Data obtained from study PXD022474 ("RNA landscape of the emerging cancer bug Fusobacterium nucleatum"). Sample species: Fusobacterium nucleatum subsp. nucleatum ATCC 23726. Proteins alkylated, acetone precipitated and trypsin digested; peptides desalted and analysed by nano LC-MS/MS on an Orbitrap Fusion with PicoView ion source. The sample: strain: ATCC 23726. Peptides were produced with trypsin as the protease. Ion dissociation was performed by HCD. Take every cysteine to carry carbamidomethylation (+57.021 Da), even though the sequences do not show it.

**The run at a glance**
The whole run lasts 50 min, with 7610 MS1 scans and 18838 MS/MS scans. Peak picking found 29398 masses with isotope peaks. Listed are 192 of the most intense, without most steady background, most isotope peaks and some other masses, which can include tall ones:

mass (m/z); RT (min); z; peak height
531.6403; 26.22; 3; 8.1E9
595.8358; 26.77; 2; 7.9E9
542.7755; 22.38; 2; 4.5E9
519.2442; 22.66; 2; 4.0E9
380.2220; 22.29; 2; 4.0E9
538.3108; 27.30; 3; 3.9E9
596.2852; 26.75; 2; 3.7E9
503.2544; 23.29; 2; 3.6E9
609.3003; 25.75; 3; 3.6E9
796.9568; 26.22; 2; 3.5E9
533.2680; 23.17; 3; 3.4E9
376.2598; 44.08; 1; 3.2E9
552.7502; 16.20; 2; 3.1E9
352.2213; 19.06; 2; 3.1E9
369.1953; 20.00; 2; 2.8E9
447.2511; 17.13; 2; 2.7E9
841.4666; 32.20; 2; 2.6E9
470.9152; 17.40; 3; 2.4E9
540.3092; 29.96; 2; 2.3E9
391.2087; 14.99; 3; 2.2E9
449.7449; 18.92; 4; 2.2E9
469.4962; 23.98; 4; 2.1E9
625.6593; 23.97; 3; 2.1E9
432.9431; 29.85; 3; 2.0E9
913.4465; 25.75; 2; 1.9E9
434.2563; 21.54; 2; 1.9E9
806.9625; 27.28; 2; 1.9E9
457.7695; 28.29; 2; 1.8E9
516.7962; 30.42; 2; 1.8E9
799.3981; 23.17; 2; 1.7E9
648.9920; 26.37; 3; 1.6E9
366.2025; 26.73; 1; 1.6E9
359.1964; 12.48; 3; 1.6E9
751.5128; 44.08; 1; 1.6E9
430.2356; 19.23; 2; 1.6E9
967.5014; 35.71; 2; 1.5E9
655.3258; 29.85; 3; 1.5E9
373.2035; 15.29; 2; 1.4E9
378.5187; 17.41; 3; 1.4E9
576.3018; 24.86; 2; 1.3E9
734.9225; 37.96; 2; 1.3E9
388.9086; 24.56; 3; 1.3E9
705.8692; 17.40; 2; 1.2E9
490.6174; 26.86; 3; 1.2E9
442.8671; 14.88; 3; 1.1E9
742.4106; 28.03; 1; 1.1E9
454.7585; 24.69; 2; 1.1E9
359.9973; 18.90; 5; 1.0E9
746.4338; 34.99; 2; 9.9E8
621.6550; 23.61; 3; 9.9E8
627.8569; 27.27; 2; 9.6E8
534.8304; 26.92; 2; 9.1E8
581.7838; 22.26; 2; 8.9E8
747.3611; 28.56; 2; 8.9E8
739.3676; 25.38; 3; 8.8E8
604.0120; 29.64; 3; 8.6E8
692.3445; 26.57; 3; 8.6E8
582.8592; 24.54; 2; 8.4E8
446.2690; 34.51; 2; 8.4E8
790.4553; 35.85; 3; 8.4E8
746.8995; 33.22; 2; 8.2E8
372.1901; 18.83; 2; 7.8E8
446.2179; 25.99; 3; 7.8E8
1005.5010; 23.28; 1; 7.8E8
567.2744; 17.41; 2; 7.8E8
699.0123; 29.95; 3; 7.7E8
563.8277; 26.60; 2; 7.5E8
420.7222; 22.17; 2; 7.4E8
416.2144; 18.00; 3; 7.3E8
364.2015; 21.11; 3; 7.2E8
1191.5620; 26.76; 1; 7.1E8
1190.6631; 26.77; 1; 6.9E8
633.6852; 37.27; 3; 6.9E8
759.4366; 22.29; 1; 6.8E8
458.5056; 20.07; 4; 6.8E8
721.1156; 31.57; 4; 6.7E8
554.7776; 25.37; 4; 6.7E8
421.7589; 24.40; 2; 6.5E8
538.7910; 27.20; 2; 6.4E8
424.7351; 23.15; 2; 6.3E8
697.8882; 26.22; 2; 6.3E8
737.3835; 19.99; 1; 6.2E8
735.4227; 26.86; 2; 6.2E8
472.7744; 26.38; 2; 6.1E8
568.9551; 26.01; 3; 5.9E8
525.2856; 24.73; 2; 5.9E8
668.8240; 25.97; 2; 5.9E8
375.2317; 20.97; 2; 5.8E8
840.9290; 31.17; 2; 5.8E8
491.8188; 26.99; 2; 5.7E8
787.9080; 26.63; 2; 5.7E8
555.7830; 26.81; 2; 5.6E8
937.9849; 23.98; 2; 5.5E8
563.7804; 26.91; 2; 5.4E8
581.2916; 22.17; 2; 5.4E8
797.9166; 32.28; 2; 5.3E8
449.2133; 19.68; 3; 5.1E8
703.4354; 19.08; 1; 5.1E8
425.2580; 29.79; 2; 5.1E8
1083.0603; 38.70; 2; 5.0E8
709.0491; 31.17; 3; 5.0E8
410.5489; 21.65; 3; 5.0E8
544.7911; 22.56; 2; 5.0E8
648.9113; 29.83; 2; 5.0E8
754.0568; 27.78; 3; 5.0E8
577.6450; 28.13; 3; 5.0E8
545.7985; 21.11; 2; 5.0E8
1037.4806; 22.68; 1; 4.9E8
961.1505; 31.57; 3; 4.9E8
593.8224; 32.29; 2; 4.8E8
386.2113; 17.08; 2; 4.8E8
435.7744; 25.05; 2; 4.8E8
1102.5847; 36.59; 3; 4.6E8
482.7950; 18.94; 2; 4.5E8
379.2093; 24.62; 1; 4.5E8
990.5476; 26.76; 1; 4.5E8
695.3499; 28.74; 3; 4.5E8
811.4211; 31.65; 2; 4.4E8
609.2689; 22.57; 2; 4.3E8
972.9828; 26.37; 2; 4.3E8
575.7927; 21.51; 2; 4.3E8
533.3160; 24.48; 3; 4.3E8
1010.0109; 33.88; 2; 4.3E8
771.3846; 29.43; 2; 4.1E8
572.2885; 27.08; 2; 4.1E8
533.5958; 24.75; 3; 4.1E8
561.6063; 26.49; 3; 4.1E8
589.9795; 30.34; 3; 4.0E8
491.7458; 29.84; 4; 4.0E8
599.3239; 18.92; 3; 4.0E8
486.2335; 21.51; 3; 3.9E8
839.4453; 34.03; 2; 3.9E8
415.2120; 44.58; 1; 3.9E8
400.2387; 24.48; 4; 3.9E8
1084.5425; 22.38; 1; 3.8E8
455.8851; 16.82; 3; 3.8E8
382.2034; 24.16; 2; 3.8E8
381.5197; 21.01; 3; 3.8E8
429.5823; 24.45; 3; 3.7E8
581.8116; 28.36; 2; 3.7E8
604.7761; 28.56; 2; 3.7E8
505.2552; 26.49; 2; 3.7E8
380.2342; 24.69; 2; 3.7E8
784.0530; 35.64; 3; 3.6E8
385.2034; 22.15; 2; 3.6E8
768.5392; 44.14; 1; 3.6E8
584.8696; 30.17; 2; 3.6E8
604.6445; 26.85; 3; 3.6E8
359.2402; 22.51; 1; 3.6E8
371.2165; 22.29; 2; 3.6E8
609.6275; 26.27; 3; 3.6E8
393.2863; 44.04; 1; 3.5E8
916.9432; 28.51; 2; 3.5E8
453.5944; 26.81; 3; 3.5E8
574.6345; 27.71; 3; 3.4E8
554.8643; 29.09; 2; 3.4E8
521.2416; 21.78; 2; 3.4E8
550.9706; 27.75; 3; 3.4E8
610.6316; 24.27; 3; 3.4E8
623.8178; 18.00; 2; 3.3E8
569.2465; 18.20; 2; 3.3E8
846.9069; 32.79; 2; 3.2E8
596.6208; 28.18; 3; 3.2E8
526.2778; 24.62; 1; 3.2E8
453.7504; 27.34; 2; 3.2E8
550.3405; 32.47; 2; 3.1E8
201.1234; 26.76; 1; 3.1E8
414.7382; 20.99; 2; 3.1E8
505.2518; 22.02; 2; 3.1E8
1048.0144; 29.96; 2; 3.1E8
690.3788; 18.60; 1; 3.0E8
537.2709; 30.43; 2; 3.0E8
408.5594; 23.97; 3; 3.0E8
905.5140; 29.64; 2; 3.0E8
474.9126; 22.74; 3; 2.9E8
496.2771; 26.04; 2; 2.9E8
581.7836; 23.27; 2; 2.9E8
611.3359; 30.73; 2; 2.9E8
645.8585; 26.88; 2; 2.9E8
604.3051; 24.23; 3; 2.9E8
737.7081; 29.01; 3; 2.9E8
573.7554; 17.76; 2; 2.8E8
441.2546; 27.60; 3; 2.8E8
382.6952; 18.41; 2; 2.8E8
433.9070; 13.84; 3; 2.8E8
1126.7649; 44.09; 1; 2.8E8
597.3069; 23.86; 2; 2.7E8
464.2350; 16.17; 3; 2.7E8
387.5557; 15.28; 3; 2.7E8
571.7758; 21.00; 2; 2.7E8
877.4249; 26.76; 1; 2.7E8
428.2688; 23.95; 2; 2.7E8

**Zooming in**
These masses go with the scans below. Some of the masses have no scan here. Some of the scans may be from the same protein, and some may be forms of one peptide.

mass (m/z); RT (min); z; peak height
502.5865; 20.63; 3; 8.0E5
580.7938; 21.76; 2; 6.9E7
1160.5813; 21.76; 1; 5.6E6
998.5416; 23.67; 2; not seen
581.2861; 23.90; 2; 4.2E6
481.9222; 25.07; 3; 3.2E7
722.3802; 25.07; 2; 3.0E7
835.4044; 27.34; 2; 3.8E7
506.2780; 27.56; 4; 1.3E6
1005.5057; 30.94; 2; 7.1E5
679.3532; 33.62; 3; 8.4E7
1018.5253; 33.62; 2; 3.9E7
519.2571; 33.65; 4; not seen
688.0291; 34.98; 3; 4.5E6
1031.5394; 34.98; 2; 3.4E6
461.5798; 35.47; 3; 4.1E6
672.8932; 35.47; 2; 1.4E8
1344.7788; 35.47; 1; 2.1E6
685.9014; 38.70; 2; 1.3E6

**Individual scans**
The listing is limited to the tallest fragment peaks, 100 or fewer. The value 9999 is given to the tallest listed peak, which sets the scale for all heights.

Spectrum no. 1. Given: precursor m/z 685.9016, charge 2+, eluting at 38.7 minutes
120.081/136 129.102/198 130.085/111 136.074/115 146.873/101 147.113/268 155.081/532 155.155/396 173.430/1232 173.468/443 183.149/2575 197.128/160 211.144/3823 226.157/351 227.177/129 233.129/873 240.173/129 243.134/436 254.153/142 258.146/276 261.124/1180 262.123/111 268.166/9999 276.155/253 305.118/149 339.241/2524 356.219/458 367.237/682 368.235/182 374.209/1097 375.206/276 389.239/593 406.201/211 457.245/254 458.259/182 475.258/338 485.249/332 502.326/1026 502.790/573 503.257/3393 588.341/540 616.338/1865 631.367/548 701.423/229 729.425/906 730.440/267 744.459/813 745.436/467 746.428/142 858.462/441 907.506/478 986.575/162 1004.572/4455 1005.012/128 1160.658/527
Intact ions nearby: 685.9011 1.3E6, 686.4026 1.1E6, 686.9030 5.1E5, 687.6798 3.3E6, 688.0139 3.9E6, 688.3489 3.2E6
Peak identities: y1 147.113, y2 276.155, y3 389.239, y4 502.326, y5 631.367, y6 744.459, y7 907.506, y8 1004.572, y8^2 502.790, y10 1160.658, b2 211.144, b3 268.166, b4 367.237, y1-H2O 129.102, y1-NH3 130.085, y2-H2O 258.146, a2 183.149, a3 240.173, a4 339.241, internal VP 197.128, internal IL 227.177, internal PY-CO 233.129, internal LE 243.134, internal PY 261.124, internal LEI 356.219, internal PYL 374.209, internal YLE 406.201, internal PYLEI 616.338, Imm-Y 136.074
Call: (+26)-IAGVPYLEILEK (confidence 85%)
Protein: Imidazolonepropionase (hutI, Q8RFG1)

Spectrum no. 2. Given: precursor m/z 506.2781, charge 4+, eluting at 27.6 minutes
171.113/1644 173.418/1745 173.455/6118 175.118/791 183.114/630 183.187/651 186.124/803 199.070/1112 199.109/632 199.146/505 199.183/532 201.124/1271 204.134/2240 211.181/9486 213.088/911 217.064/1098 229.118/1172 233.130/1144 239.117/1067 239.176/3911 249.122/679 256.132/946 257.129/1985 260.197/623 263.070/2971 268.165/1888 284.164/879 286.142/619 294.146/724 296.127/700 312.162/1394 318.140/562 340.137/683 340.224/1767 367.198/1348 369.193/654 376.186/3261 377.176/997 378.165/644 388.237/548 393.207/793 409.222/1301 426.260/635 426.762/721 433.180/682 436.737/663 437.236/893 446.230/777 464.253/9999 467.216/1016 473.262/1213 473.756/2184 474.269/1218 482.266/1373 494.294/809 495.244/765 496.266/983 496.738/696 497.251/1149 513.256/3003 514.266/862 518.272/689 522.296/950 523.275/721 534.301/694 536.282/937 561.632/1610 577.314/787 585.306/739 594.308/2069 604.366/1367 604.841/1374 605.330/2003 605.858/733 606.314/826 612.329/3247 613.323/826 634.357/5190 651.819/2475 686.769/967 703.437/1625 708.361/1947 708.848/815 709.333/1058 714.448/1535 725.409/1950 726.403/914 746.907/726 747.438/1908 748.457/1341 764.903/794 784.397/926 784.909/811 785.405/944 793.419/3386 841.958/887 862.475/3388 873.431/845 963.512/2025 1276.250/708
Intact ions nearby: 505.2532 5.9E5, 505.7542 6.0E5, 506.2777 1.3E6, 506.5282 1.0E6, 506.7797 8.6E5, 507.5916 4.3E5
Peak identities: y1 175.118, y5 513.256, y5^2 257.129, y6 612.329, y7 725.409, y8 862.475, y9 963.512, y9^2 482.266, y11^2 594.308, y12^2 651.819, y13^2 708.361, y14^2 764.903, y15^2 793.419, y16^3 561.632, b2 239.176, b3 340.224, b5 494.294, y5-H2O 495.244, y9-H2O^2 473.262, y9-NH3^2 473.756, y11-H2O^2 585.306, y15-H2O^2 784.397, y15-NH3^2 784.909, a2 211.181, internal TPG 256.132, internal PGL 268.165, y15-NH3^2 iso1 785.405
Call: (+26)-LVTPGLIDSHTHLVHGGSR (confidence 80%)
Protein: Imidazolonepropionase (hutI, Q8RFG1), if the peptide is right

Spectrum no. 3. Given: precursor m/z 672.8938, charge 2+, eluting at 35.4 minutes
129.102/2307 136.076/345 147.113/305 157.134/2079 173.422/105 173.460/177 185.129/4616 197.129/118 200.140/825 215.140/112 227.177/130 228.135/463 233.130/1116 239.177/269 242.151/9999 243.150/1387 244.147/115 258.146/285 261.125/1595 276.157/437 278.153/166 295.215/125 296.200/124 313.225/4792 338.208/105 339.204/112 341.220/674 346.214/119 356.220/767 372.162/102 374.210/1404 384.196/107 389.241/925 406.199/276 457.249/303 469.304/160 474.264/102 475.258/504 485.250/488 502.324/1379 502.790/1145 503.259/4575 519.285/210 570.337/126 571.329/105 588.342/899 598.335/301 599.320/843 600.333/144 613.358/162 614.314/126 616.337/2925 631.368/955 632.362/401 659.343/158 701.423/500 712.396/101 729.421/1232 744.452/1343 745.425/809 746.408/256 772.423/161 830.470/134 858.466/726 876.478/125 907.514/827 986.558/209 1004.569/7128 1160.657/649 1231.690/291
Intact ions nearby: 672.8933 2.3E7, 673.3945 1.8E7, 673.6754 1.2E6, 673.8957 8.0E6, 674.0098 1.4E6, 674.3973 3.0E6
Against scan 1, this peptide measures about 26.02 Da lighter. Shared peaks include that scan's y3, y4, y5, y6, y7, y8, y8^2 and y10. Moved by the same mass: scan 1's b2 to 185.129, b3 to 242.151, b4 to 341.220.
Peak identities: y1 147.113, y2 276.157, y3 389.241, y4 502.324, y5 631.368, y6 744.452, y7 907.514, y8 1004.569, y8^2 502.790, y10 1160.657, y11 1231.690, b2 185.129, b3 242.151, b4 341.220, y1-H2O 129.102, y2-H2O 258.146, y5-H2O 613.358, y8-H2O 986.558, a2 157.134, a4 313.225, internal VP 197.129, internal AGV 228.135, internal PY-CO 233.130, internal PY 261.125, internal PYL 374.210, internal YLE 406.199, internal YLEI 519.285, internal PYLEIL 729.421, Imm-Y 136.076
Call: IAGVPYLEILEK (confidence 99%)
Protein: Imidazolonepropionase (hutI, Q8RFG1)
Another precursor seems to contribute: ILELM(ox)EAVDNYIPTPER, charge 3, m/z 673.68; its peaks: b2 227.177, b3 356.220, b4 469.304, y5 599.320, b5 616.337, y6 712.396

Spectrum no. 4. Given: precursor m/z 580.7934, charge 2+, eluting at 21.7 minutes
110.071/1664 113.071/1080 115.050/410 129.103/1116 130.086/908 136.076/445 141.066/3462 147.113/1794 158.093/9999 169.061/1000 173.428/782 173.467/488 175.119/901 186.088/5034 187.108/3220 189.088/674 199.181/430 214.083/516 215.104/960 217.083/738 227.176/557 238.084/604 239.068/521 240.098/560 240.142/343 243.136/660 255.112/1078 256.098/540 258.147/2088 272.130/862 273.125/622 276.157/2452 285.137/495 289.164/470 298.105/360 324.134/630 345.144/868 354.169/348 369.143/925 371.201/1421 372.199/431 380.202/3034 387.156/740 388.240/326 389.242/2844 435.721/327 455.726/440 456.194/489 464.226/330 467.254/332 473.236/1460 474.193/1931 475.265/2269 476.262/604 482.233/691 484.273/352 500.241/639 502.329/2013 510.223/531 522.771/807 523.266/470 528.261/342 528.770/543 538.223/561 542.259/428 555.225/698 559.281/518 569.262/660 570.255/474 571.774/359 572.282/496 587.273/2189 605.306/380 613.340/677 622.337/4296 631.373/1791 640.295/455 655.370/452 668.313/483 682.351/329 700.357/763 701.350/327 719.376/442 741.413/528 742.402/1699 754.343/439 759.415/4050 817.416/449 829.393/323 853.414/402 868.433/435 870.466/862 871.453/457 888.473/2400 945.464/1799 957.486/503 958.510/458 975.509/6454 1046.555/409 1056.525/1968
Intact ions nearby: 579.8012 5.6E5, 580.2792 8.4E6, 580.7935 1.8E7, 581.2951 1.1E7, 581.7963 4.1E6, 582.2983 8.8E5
Peak identities: y1 147.113, y2 276.157, y3 389.242, y4 502.329, y5 631.373, y6 759.415, y7 888.473, y8 975.509, y9 1046.555, b2 186.088, b3 273.125, y1-H2O 129.103, y1-NH3 130.086, y2-H2O 258.147, y6-H2O 741.413, y6-NH3 742.402, y7-H2O 870.466, y7-NH3 871.453, y8-H2O 957.486, b2-NH3 169.061, b3-H2O 255.112, b3-NH3 256.098, b7-H2O 754.343, a2 158.093, p-NH3^2 572.282, internal SE-CO 189.088, internal LI-CO 199.181, internal SE 217.083, internal LI 227.176, internal EL 243.136, internal SEQ 345.144, internal EQE-H2O 369.143, internal EQE 387.156, internal EQEL 500.241
Call: NASEQELIEK (confidence 99%)
Protein: Imidazolonepropionase (hutI, Q8RFG1)

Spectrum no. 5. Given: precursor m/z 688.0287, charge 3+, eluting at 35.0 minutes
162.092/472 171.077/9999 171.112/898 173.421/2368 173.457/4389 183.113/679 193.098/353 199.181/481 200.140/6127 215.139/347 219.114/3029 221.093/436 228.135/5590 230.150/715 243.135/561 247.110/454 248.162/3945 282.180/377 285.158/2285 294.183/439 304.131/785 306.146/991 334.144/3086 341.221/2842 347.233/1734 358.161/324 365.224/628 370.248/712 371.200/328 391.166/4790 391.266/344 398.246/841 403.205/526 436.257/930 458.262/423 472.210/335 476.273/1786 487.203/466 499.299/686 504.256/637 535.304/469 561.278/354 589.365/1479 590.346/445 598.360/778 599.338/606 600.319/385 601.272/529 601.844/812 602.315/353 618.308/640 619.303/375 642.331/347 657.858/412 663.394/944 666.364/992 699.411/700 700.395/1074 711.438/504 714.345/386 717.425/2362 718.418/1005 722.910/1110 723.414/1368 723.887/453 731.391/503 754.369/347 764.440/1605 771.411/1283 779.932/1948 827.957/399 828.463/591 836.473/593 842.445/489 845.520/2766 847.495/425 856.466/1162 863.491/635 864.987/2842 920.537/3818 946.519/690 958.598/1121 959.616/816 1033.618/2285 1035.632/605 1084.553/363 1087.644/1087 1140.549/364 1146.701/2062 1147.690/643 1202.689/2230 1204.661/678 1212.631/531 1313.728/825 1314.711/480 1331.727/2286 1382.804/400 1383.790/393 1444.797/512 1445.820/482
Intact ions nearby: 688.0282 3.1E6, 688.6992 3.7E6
Peak identities: y2 248.162, y3 347.233, y4 476.273, y5 589.365, y6 717.425, y7 845.520, y8 958.598, y9 1087.644, y10 1202.689, y10^2 601.844, y11 1331.727, y11^2 666.364, y12 1444.797, y12^2 722.910, y13^2 779.932, y14^2 836.473, y15^2 864.987, y16^2 946.519, b2 171.077, b3 334.144, b4 391.166, b5 504.256, b6 618.308, b7 731.391, y2-H2O 230.150, y4-H2O 458.262, y6-H2O 699.411, y6-NH3 700.395, y11-H2O 1313.728, y11-NH3 1314.711, y11-NH3^2 657.858, y13-NH3^2 771.411, y14-NH3^2 827.957, y15-NH3^2 856.466, b6-NH3 601.272, b7-NH3 714.345, a3 306.146, internal GY-CO 193.098, internal LN-CO 200.140, internal GY 221.093, internal LN 228.135, internal LE 243.135, internal GLN 285.158, internal LNL 341.221, internal LKQ 370.248, internal QLE 371.200, internal GLNL 398.246, internal NLED 472.210, y12^2 iso1 723.414, y14-NH3^2 iso1 828.463
Call: (+26)-SGYGLNLEDELKQLEVTK (confidence 85%)
Protein: Imidazolonepropionase (hutI, Q8RFG1)

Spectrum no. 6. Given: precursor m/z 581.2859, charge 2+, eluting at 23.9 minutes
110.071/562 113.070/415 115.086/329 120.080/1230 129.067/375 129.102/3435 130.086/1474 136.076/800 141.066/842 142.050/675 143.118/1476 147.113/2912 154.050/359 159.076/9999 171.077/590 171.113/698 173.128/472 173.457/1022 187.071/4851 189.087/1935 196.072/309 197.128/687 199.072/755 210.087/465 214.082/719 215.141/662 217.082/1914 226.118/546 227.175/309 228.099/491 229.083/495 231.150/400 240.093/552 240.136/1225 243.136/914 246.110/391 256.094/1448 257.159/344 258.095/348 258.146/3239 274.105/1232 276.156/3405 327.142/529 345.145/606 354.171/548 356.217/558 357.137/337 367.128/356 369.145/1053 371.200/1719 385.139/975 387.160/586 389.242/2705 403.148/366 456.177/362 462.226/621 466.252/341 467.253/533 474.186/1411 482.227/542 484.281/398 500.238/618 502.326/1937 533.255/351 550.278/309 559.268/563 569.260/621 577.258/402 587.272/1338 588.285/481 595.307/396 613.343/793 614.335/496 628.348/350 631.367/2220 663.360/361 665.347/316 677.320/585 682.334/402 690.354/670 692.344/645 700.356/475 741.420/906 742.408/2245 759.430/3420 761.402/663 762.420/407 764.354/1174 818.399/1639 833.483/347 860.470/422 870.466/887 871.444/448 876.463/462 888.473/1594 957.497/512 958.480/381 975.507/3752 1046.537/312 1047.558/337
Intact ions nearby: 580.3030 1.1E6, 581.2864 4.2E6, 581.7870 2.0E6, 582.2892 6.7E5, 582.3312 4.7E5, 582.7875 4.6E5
Relative to scan 4, this peptide measures about 0.98 Da heavier. Shared peaks include that scan's y2, y3, y4, y5, y6, y7, y8 and y9. Moved by the same mass: that scan's b2 to 187.071, b3 to 274.105.
Peak identities: y1 147.113, y2 276.156, y3 389.242, y4 502.326, y5 631.367, y6 759.430, y7 888.473, y8 975.507, y9 1046.537, b2 187.071, b3 274.105, b4 403.148, y1-H2O 129.102, y1-NH3 130.086, y2-H2O 258.146, y5-NH3 614.335, y6-H2O 741.420, y6-NH3 742.408, y7-H2O 870.466, y7-NH3 871.444, y8-H2O 957.497, y8-NH3 958.480, b3-H2O 256.094, b4-H2O 385.139, a2 159.076, a3 246.110, internal SE-CO 189.087, internal SE-H2O 199.072, internal EL-CO 215.141, internal SE 217.082, internal LI 227.175, internal EL 243.136, internal SEQ 345.145, internal SEQE 474.186, internal QELI 484.281, internal EQEL 500.238
Call: N(deam)ASEQELIEK (confidence 98%)
Protein: Imidazolonepropionase (hutI, Q8RFG1)

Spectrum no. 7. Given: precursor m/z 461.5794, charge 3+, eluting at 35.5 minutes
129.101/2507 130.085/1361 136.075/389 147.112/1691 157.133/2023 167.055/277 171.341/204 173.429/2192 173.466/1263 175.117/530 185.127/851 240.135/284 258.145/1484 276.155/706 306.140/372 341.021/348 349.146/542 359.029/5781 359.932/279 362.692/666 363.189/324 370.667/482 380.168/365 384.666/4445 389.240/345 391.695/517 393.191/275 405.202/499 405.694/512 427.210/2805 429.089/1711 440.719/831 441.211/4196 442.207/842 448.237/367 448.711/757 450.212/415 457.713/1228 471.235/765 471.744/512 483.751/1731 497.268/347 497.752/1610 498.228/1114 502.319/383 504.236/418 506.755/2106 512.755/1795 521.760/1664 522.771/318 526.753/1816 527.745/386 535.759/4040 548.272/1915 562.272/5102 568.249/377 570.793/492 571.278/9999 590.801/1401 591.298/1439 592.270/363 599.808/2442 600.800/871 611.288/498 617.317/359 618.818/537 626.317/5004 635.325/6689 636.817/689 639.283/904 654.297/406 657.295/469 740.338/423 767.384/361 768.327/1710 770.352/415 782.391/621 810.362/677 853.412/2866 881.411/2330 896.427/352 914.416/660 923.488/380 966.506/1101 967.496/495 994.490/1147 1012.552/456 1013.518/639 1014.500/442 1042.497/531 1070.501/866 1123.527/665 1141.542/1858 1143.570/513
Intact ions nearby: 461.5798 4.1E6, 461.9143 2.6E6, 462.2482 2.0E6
Relative to scan 3, the neutral mass is about 37.94 Da heavier. The peaks in common include that scan's b2, y1, y2, y3 and y4. Shifted by that mass, divided by the ion's charge: that scan's y6 to 782.391, y8 to 1042.497, y8^2 to 521.760.
Peak identities: y1 147.112, y2 276.155, y3 389.240, y4 502.319, y6 782.391, y6^2 391.695, y8 1042.497, y8^2 521.760, y10^2 599.808, y11^2 635.325, b2 185.127, b8 881.411, b9 994.490, y1-H2O 129.101, y1-NH3 130.085, y2-H2O 258.145, y8-H2O^2 512.755, y10-H2O^2 590.801, y10-NH3^2 591.298, y11-H2O^2 626.317, a2 157.133, a8 853.412, Imm-Y 136.075
Call: IAGVPYLEILEK and a calcium ion in place of two protons (+37.947 Da), position not fixed by the fragments (confidence 90%)
Protein: Imidazolonepropionase (hutI, Q8RFG1)

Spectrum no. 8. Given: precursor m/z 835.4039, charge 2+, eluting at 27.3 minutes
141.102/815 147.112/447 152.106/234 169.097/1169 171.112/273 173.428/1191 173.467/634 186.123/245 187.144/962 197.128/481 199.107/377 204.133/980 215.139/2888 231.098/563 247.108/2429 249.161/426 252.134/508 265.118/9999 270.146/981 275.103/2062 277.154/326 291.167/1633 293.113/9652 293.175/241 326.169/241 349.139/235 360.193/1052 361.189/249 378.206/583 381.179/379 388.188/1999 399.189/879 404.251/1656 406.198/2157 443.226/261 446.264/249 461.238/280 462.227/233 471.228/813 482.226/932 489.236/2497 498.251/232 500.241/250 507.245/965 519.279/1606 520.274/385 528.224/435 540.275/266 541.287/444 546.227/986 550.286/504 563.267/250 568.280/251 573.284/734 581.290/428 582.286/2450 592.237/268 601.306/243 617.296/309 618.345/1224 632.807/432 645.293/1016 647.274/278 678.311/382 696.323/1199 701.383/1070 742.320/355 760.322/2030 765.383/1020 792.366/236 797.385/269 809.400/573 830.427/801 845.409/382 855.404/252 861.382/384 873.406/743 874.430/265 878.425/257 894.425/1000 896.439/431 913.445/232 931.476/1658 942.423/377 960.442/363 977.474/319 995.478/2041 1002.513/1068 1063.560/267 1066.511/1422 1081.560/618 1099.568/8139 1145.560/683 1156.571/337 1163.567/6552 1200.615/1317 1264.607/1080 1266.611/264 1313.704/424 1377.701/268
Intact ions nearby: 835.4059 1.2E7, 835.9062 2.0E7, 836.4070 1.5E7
Peak identities: y1 147.112, y2 204.133, y3 291.167, y4 404.251, y5 519.279, y6 618.345, y7 765.383, y8 894.425, y9 995.478, y10 1066.511, y11 1163.567, y11^2 582.286, y12 1264.607, y12^2 632.807, y13 1377.701, b2 293.113, b3 406.198, b4 507.245, y2-H2O 186.123, y7-CH4SO 701.383, y8-CH4SO 830.427, y9-CH4SO 931.476, y10-CH4SO 1002.513, y11-CH4SO 1099.568, y11-H2O 1145.560, y11-CH4SO^2 550.286, y11-H2O^2 573.284, y12-CH4SO 1200.615, y13-CH4SO 1313.704, b2-H2O 275.103, b3-H2O 388.188, b4-H2O 489.236, a2 265.118, a3 378.206, internal PA-CO 141.102, internal PA 169.097, internal TP-CO 171.112, internal LT-CO 187.144, internal LT-H2O 197.128, internal TP 199.107, internal LT 215.139, internal TE 231.098, internal YL-CO 249.161, internal TPA-H2O 252.134, internal TPA 270.146, internal YL 277.154, internal PATE 399.189, internal PATEM(ox) 546.227, internal PATEM(ox)V 645.293
Call: EYLTPATEM(ox)VDLSGK (confidence 99%)
Protein: Imidazolonepropionase (hutI, Q8RFG1)

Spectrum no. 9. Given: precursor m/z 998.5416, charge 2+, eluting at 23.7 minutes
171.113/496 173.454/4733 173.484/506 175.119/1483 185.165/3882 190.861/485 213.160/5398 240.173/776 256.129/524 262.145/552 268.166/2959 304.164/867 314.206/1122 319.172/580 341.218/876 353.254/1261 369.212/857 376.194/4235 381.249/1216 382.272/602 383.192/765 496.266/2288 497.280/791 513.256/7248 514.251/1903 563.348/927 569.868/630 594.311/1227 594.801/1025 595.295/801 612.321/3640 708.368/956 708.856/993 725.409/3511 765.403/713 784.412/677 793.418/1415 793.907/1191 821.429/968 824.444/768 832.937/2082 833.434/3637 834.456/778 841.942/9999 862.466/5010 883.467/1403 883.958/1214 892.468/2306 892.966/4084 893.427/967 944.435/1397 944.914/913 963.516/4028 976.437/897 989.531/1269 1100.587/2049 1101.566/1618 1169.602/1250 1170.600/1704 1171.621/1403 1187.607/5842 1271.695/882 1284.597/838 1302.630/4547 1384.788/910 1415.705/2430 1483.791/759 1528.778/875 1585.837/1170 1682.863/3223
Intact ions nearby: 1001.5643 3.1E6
Peak identities: y1 175.119, y3 319.172, y4 376.194, y5 513.256, y6 612.321, y7 725.409, y8 862.466, y9 963.516, y10 1100.587, y11 1187.607, y11^2 594.311, y12 1302.630, y13 1415.705, y13^2 708.368, y14 1528.778, y15 1585.837, y15^2 793.418, y16 1682.863, y16^2 841.942, y17^2 892.468, b2 213.160, b3 314.206, b12 1271.695, y6-NH3 595.295, y11-H2O 1169.602, y12-H2O 1284.597, y15-H2O^2 784.412, y16-H2O^2 832.937, y16-NH3^2 833.434, y17-H2O^2 883.467, y17-NH3^2 883.958, b6-H2O 563.348, a2 185.165, p-H2O^2 989.531, internal GL 171.113, internal TPG 256.129, internal PGL 268.166, internal TPGL 369.212, internal PGLI 381.249, y17^2 iso1 892.966, y11-H2O iso1 1170.600
Call: LVTPGLIDSHTHLVHGGSR (confidence 99%)
Protein: Imidazolonepropionase (hutI, Q8RFG1)

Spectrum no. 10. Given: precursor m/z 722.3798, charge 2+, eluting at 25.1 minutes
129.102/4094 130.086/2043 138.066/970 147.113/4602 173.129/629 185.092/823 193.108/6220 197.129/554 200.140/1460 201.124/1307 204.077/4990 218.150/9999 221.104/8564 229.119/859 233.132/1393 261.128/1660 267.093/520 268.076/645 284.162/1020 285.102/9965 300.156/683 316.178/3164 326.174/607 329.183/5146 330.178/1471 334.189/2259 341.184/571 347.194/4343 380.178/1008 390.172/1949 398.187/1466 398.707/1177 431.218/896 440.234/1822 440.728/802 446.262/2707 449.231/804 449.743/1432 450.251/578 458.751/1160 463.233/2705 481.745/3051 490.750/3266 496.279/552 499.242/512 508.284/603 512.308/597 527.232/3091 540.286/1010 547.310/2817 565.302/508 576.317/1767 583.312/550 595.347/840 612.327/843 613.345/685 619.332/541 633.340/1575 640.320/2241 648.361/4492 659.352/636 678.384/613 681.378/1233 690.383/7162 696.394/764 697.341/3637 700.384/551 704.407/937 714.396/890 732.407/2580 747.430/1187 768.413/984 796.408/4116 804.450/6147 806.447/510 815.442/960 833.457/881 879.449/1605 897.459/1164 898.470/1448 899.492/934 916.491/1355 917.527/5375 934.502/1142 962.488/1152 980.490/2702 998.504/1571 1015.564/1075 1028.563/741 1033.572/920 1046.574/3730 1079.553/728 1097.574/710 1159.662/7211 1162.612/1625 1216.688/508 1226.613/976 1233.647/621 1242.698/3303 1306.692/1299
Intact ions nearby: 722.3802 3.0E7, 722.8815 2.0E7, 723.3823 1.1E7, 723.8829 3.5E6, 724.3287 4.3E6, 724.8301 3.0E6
Peak identities: y1 147.113, y2 218.150, y3 347.194, y4 446.262, y5 547.310, y6 648.361, y7 747.430, y8 804.450, y9 917.527, y10 1046.574, y11 1159.662, y12 1306.692, b2 285.102, b3 398.187, b4 527.232, b5 640.320, b6 697.341, b7 796.408, b7^2 398.707, b8 897.459, b8^2 449.231, b9 998.504, b10 1097.574, b11 1226.613, y1-H2O 129.102, y1-NH3 130.086, y2-H2O 200.140, y2-NH3 201.124, y3-H2O 329.183, y10-H2O 1028.563, y12-CH4SO 1242.698, b2-CH4SO 221.104, b2-H2O 267.093, b3-CH4SO 334.189, b3-H2O 380.178, b4-CH4SO 463.233, b5-CH4SO 576.317, b6-CH4SO 633.340, b7-CH4SO 732.407, b8-CH4SO 833.457, b8-H2O 879.449, b9-CH4SO 934.502, b9-H2O 980.490, b9-H2O^2 490.750, b10-CH4SO 1033.572, b10-H2O 1079.553, b10-H2O^2 540.286, b11-CH4SO 1162.612, b12-CH4SO 1233.647, a7 768.413, p-CH4SO^2 690.383, internal VE 229.119, internal M(ox)L-CO 233.132, internal M(ox)L 261.128, internal ELG 300.156, internal M(ox)LE 390.172, internal TTVE 431.218
Call: HM(ox)LELGVTTVEAK (confidence 99%)
Protein: Imidazolonepropionase (hutI, Q8RFG1)

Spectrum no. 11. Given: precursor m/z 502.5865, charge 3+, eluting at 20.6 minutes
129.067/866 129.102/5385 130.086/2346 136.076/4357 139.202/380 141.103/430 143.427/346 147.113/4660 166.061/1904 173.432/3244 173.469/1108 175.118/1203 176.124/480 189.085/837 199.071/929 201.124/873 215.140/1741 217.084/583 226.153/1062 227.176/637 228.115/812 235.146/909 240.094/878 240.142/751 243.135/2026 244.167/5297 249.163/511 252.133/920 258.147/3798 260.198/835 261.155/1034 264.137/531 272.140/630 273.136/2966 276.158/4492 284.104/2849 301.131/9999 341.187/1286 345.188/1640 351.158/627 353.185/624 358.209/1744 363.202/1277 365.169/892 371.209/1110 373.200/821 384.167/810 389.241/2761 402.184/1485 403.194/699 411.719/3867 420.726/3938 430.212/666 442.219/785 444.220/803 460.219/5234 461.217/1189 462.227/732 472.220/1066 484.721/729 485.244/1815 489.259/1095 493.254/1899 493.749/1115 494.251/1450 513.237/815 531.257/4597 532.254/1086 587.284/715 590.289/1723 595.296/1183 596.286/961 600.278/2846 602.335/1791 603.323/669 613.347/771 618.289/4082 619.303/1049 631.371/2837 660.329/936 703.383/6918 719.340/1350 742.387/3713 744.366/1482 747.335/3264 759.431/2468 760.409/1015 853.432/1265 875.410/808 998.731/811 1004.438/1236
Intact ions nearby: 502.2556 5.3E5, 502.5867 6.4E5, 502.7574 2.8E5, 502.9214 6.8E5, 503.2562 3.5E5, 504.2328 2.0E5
Relative to scan 6, the neutral mass is about 344.18 Da heavier. Shared peaks include scan 6's y1, y2, y3, y5 and y6. Moved by the same mass: scan 6's b2 to 531.257 (b5 here), b3 to 618.289 (b6 here), b4 to 747.335 (b7 here).
Peak identities: y1 147.113, y2 276.158, y3 389.241, y5 631.371, y6 759.431, b2 189.085, b3 345.188, b4 460.219, b5 531.257, b6 618.289, b7 747.335, b9 1004.438, y1-H2O 129.102, y1-NH3 130.086, y2-H2O 258.147, y6-H2O^2 371.209, b6-H2O 600.278, b6-NH3^2 301.131, b7-H2O^2 365.169, a7 719.340
Call: STRN(deam)ASEQELIEK (confidence 98%)
Protein: Imidazolonepropionase (hutI, Q8RFG1)

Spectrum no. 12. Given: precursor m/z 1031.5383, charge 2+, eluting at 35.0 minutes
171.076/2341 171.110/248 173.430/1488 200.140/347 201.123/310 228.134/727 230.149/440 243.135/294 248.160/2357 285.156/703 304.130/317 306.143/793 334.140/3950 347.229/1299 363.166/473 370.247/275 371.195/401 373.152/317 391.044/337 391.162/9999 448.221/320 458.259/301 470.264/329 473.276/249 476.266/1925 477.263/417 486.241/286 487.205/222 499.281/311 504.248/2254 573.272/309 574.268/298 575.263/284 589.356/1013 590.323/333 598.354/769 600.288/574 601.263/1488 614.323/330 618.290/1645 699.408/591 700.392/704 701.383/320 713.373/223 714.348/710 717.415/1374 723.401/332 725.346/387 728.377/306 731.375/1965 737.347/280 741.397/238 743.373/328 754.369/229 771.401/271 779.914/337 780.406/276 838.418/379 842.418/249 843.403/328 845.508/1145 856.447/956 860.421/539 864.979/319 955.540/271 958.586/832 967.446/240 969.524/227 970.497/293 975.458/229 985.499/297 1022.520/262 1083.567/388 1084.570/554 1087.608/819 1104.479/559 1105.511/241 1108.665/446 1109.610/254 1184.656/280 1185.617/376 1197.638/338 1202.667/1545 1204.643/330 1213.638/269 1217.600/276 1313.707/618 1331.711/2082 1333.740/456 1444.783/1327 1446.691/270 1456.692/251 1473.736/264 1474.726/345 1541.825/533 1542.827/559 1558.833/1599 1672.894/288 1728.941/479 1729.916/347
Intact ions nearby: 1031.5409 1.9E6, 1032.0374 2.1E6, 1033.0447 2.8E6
The same neutral mass as scan 5, at another charge and at about the same time. Shared peaks include that scan's y6, y7, y8, y10, y11, y12, y13^2 and y15^2.
Peak identities: y2 248.160, y3 347.229, y4 476.266, y5 589.356, y6 717.415, y7 845.508, y8 958.586, y10 1202.667, y11 1331.711, y12 1444.783, y13 1558.833, y13^2 779.914, y15 1728.941, y15^2 864.979, b2 171.076, b3 334.140, b4 391.162, b5 504.248, b6 618.290, b7 731.375, b8 860.421, b9 975.458, b10 1104.479, b13 1473.736, y2-H2O 230.149, y4-H2O 458.259, y6-H2O 699.408, y6-NH3 700.392, y10-H2O 1184.656, y10-NH3 1185.617, y11-H2O 1313.707, y13-NH3 1541.825, y13-NH3^2 771.401, y15-NH3^2 856.447, b4-H2O 373.152, b5-H2O 486.241, b6-H2O 600.288, b6-NH3 601.263, b7-H2O 713.373, b7-NH3 714.348, b8-H2O 842.418, b8-NH3 843.403, b13-NH3 1456.692, a3 306.143, a4 363.166, p-H2O^2 1022.520, internal LN-CO 200.140, internal VT 201.123, internal LN 228.134, internal LE 243.135, internal GLN 285.156, internal LKQ 370.247, internal QLE 371.195, internal YGLN 448.221, internal LNLE 470.264, internal LEDE 487.205, y13-NH3 iso1 1542.827
Call: (+26)-SGYGLNLEDELKQLEVTK (confidence 85%)
Protein: Imidazolonepropionase (hutI, Q8RFG1)

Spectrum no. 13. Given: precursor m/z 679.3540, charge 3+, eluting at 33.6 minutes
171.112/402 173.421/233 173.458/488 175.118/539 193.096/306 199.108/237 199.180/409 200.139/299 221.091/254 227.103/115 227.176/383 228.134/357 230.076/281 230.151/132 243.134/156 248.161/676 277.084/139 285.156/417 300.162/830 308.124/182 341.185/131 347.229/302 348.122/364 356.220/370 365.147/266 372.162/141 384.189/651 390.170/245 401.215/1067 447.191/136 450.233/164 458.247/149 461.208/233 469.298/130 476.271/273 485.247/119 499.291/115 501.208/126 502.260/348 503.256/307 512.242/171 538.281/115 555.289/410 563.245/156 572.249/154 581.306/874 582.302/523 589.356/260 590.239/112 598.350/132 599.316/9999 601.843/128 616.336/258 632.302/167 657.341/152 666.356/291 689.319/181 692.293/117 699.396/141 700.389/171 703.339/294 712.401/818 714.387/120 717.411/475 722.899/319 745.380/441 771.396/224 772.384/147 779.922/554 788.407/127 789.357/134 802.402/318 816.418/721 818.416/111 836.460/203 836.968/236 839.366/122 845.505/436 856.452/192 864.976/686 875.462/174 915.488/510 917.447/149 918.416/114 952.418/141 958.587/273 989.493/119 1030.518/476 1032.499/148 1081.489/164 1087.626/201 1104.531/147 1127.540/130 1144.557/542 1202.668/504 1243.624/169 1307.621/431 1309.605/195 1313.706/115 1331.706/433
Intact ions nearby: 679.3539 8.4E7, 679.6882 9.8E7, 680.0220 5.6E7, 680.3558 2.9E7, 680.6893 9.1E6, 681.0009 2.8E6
Against scan 12, the neutral mass is about 26.02 Da lighter. Shared peaks include scan 12's y5, y6, y7, y8, y10, y11, y13^2 and y15^2. Moved by the same mass: scan 12's b3 to 308.124, b4 to 365.147.
Peak identities: y2 248.161, y3 347.229, y4 476.271, y5 589.356, y6 717.411, y7 845.505, y8 958.587, y9 1087.626, y10 1202.668, y10^2 601.843, y11 1331.706, y11^2 666.356, y12^2 722.899, y13^2 779.922, y14^2 836.460, y15^2 864.976, b3 308.124, b4 365.147, y2-H2O 230.151, y6-H2O 699.396, y6-NH3 700.389, y11-H2O 1313.706, y11-H2O^2 657.341, y12-NH3^2 714.387, y13-NH3^2 771.396, y15-NH3^2 856.452, b14-NH3^2 772.384, internal GLN 285.156, internal ELKQ 499.291, y14^2 iso1 836.968
Call: SGYGLNLEDELKQLEVTK (confidence 99%)
Protein: Imidazolonepropionase (hutI, Q8RFG1)

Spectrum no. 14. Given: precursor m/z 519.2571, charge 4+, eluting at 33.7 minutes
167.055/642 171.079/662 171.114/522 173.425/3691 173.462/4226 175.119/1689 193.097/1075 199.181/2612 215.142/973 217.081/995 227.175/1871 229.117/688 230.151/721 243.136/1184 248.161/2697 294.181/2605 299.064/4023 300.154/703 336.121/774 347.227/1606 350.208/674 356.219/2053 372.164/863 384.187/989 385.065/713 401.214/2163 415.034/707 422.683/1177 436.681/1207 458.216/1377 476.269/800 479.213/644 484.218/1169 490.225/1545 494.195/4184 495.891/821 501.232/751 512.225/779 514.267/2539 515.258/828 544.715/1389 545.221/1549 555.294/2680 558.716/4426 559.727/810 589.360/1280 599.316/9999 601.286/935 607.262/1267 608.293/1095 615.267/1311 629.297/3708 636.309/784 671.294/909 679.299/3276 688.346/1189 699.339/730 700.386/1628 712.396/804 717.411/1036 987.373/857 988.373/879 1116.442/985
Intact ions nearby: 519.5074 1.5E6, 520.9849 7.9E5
Peak identities: y2 248.161, y3 347.227, y4 476.269, y5 589.360, y6 717.411, b9 987.373, b10 1116.442, b12^2 679.299, y2-H2O 230.151, y6-NH3 700.386, y6-H2O^2 350.208, b9 iso1 988.373
Call: SGYGLNLEDELKQLEVTK plus a potassium ion in place of a proton (+37.956 Da), site not determined (confidence 40%)
Protein: Imidazolonepropionase (hutI, Q8RFG1), if the peptide is right

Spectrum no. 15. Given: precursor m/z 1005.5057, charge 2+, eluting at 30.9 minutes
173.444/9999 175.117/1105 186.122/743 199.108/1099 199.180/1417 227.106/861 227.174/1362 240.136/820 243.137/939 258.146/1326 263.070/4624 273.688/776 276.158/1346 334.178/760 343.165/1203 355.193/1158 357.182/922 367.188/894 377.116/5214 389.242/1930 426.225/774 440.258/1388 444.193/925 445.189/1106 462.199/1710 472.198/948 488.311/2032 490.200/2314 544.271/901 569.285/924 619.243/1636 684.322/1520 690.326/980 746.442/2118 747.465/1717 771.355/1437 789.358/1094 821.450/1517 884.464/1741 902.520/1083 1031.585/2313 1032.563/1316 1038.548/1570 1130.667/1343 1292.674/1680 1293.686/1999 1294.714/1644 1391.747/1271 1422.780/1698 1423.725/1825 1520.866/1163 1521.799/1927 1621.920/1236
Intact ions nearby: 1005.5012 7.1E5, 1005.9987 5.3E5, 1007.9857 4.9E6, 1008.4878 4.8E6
Peak identities: y2 276.158, y3 389.242, y4 488.311, y11 1292.674, y12 1391.747, b2 263.070, b3 377.116, b4 490.200, b5 619.243, y2-H2O 258.146, y6-H2O 746.442, internal GYI 334.178, internal DNI 343.165, y11 iso1 1293.686
Call: M(ox)DNIEVIENN(deam)GYIVIEK (confidence 65%); alternatively M(ox)DNIEVIEN(deam)NGYIVIEK (confidence 15%)
Protein: Imidazolonepropionase (hutI, Q8RFG1), if the peptide is right

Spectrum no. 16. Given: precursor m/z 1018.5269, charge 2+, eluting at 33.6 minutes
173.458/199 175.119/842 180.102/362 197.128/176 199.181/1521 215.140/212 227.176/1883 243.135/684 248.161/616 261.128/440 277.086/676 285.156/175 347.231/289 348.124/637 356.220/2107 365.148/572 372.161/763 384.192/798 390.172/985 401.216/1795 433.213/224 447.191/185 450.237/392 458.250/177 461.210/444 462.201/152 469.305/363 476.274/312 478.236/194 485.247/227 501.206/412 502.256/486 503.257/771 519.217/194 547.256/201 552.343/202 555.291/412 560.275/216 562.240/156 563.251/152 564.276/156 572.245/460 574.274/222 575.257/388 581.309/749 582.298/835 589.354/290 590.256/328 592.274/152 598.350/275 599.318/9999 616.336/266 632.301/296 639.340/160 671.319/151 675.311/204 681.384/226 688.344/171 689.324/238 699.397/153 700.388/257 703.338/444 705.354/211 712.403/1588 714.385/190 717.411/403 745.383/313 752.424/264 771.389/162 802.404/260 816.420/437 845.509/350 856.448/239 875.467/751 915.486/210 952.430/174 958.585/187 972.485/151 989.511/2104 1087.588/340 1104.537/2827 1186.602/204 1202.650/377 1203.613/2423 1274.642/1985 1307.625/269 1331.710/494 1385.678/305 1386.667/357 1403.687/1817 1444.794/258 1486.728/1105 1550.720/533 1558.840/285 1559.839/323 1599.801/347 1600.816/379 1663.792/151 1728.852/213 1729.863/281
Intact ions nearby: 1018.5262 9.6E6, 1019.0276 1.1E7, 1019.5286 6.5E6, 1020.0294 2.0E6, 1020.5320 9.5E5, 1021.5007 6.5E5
Same neutral mass as scan 13, in a different charge state and at about the same time. Recurring here: scan 13's y3, y4, y5, y6, y7, y8, y10 and y11.
Peak identities: y2 248.161, y3 347.231, y4 476.274, y5 589.354, y6 717.411, y7 845.509, y8 958.585, y10 1202.650, y11 1331.710, y12 1444.794, y13 1558.840, b4 365.148, b5 478.236, b6 592.274, b7 705.354, y6-H2O 699.397, y6-NH3 700.388, y12-NH3^2 714.385, y15-NH3^2 856.448, b6-NH3 575.257, b7-NH3 688.344, a5 450.237, a6 564.276, y13 iso1 1559.839
Call: SGYGLNLEDELKQLEVTK (confidence 90%)
Protein: Imidazolonepropionase (hutI, Q8RFG1)

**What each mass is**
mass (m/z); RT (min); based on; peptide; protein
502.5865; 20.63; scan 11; STRN(deam)ASEQELIEK; hutI
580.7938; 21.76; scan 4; NASEQELIEK; hutI
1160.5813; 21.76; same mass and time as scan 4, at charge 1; NASEQELIEK; hutI
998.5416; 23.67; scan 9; LVTPGLIDSHTHLVHGGSR; hutI
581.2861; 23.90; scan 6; N(deam)ASEQELIEK; hutI
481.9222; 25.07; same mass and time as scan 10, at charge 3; HM(ox)LELGVTTVEAK; hutI
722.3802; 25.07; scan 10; HM(ox)LELGVTTVEAK; hutI
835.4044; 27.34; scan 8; EYLTPATEM(ox)VDLSGK; hutI
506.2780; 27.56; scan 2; (+26)-LVTPGLIDSHTHLVHGGSR (uncertain); hutI, if the peptide is right
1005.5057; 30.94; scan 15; M(ox)DNIEVIENN(deam)GYIVIEK (uncertain); hutI, if the peptide is right
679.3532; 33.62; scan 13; SGYGLNLEDELKQLEVTK; hutI
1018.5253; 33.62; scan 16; SGYGLNLEDELKQLEVTK; hutI
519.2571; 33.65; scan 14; SGYGLNLEDELKQLEVTK with a potassium ion in place of a proton (+37.956 Da); the site is not settled (only a guess); hutI, if the peptide is right
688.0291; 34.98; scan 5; (+26)-SGYGLNLEDELKQLEVTK; hutI
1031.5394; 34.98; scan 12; (+26)-SGYGLNLEDELKQLEVTK; hutI
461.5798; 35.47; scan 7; IAGVPYLEILEK with a calcium ion in place of two protons (+37.947 Da); the site is not settled; hutI
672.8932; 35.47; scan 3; IAGVPYLEILEK; hutI
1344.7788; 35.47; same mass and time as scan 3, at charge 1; IAGVPYLEILEK; hutI
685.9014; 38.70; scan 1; (+26)-IAGVPYLEILEK; hutI

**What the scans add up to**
- Scans 1, 3, 4, 5, 6, 7, 8, 9, 10, 11, 12, 13 and 16: 7 peptides of Imidazolonepropionase (hutI, Q8RFG1). These scans cover residues 55-88, 96-107, 117-129 and 136-166 of its 413 residues. Scans 2, 14 and 15 may belong here too.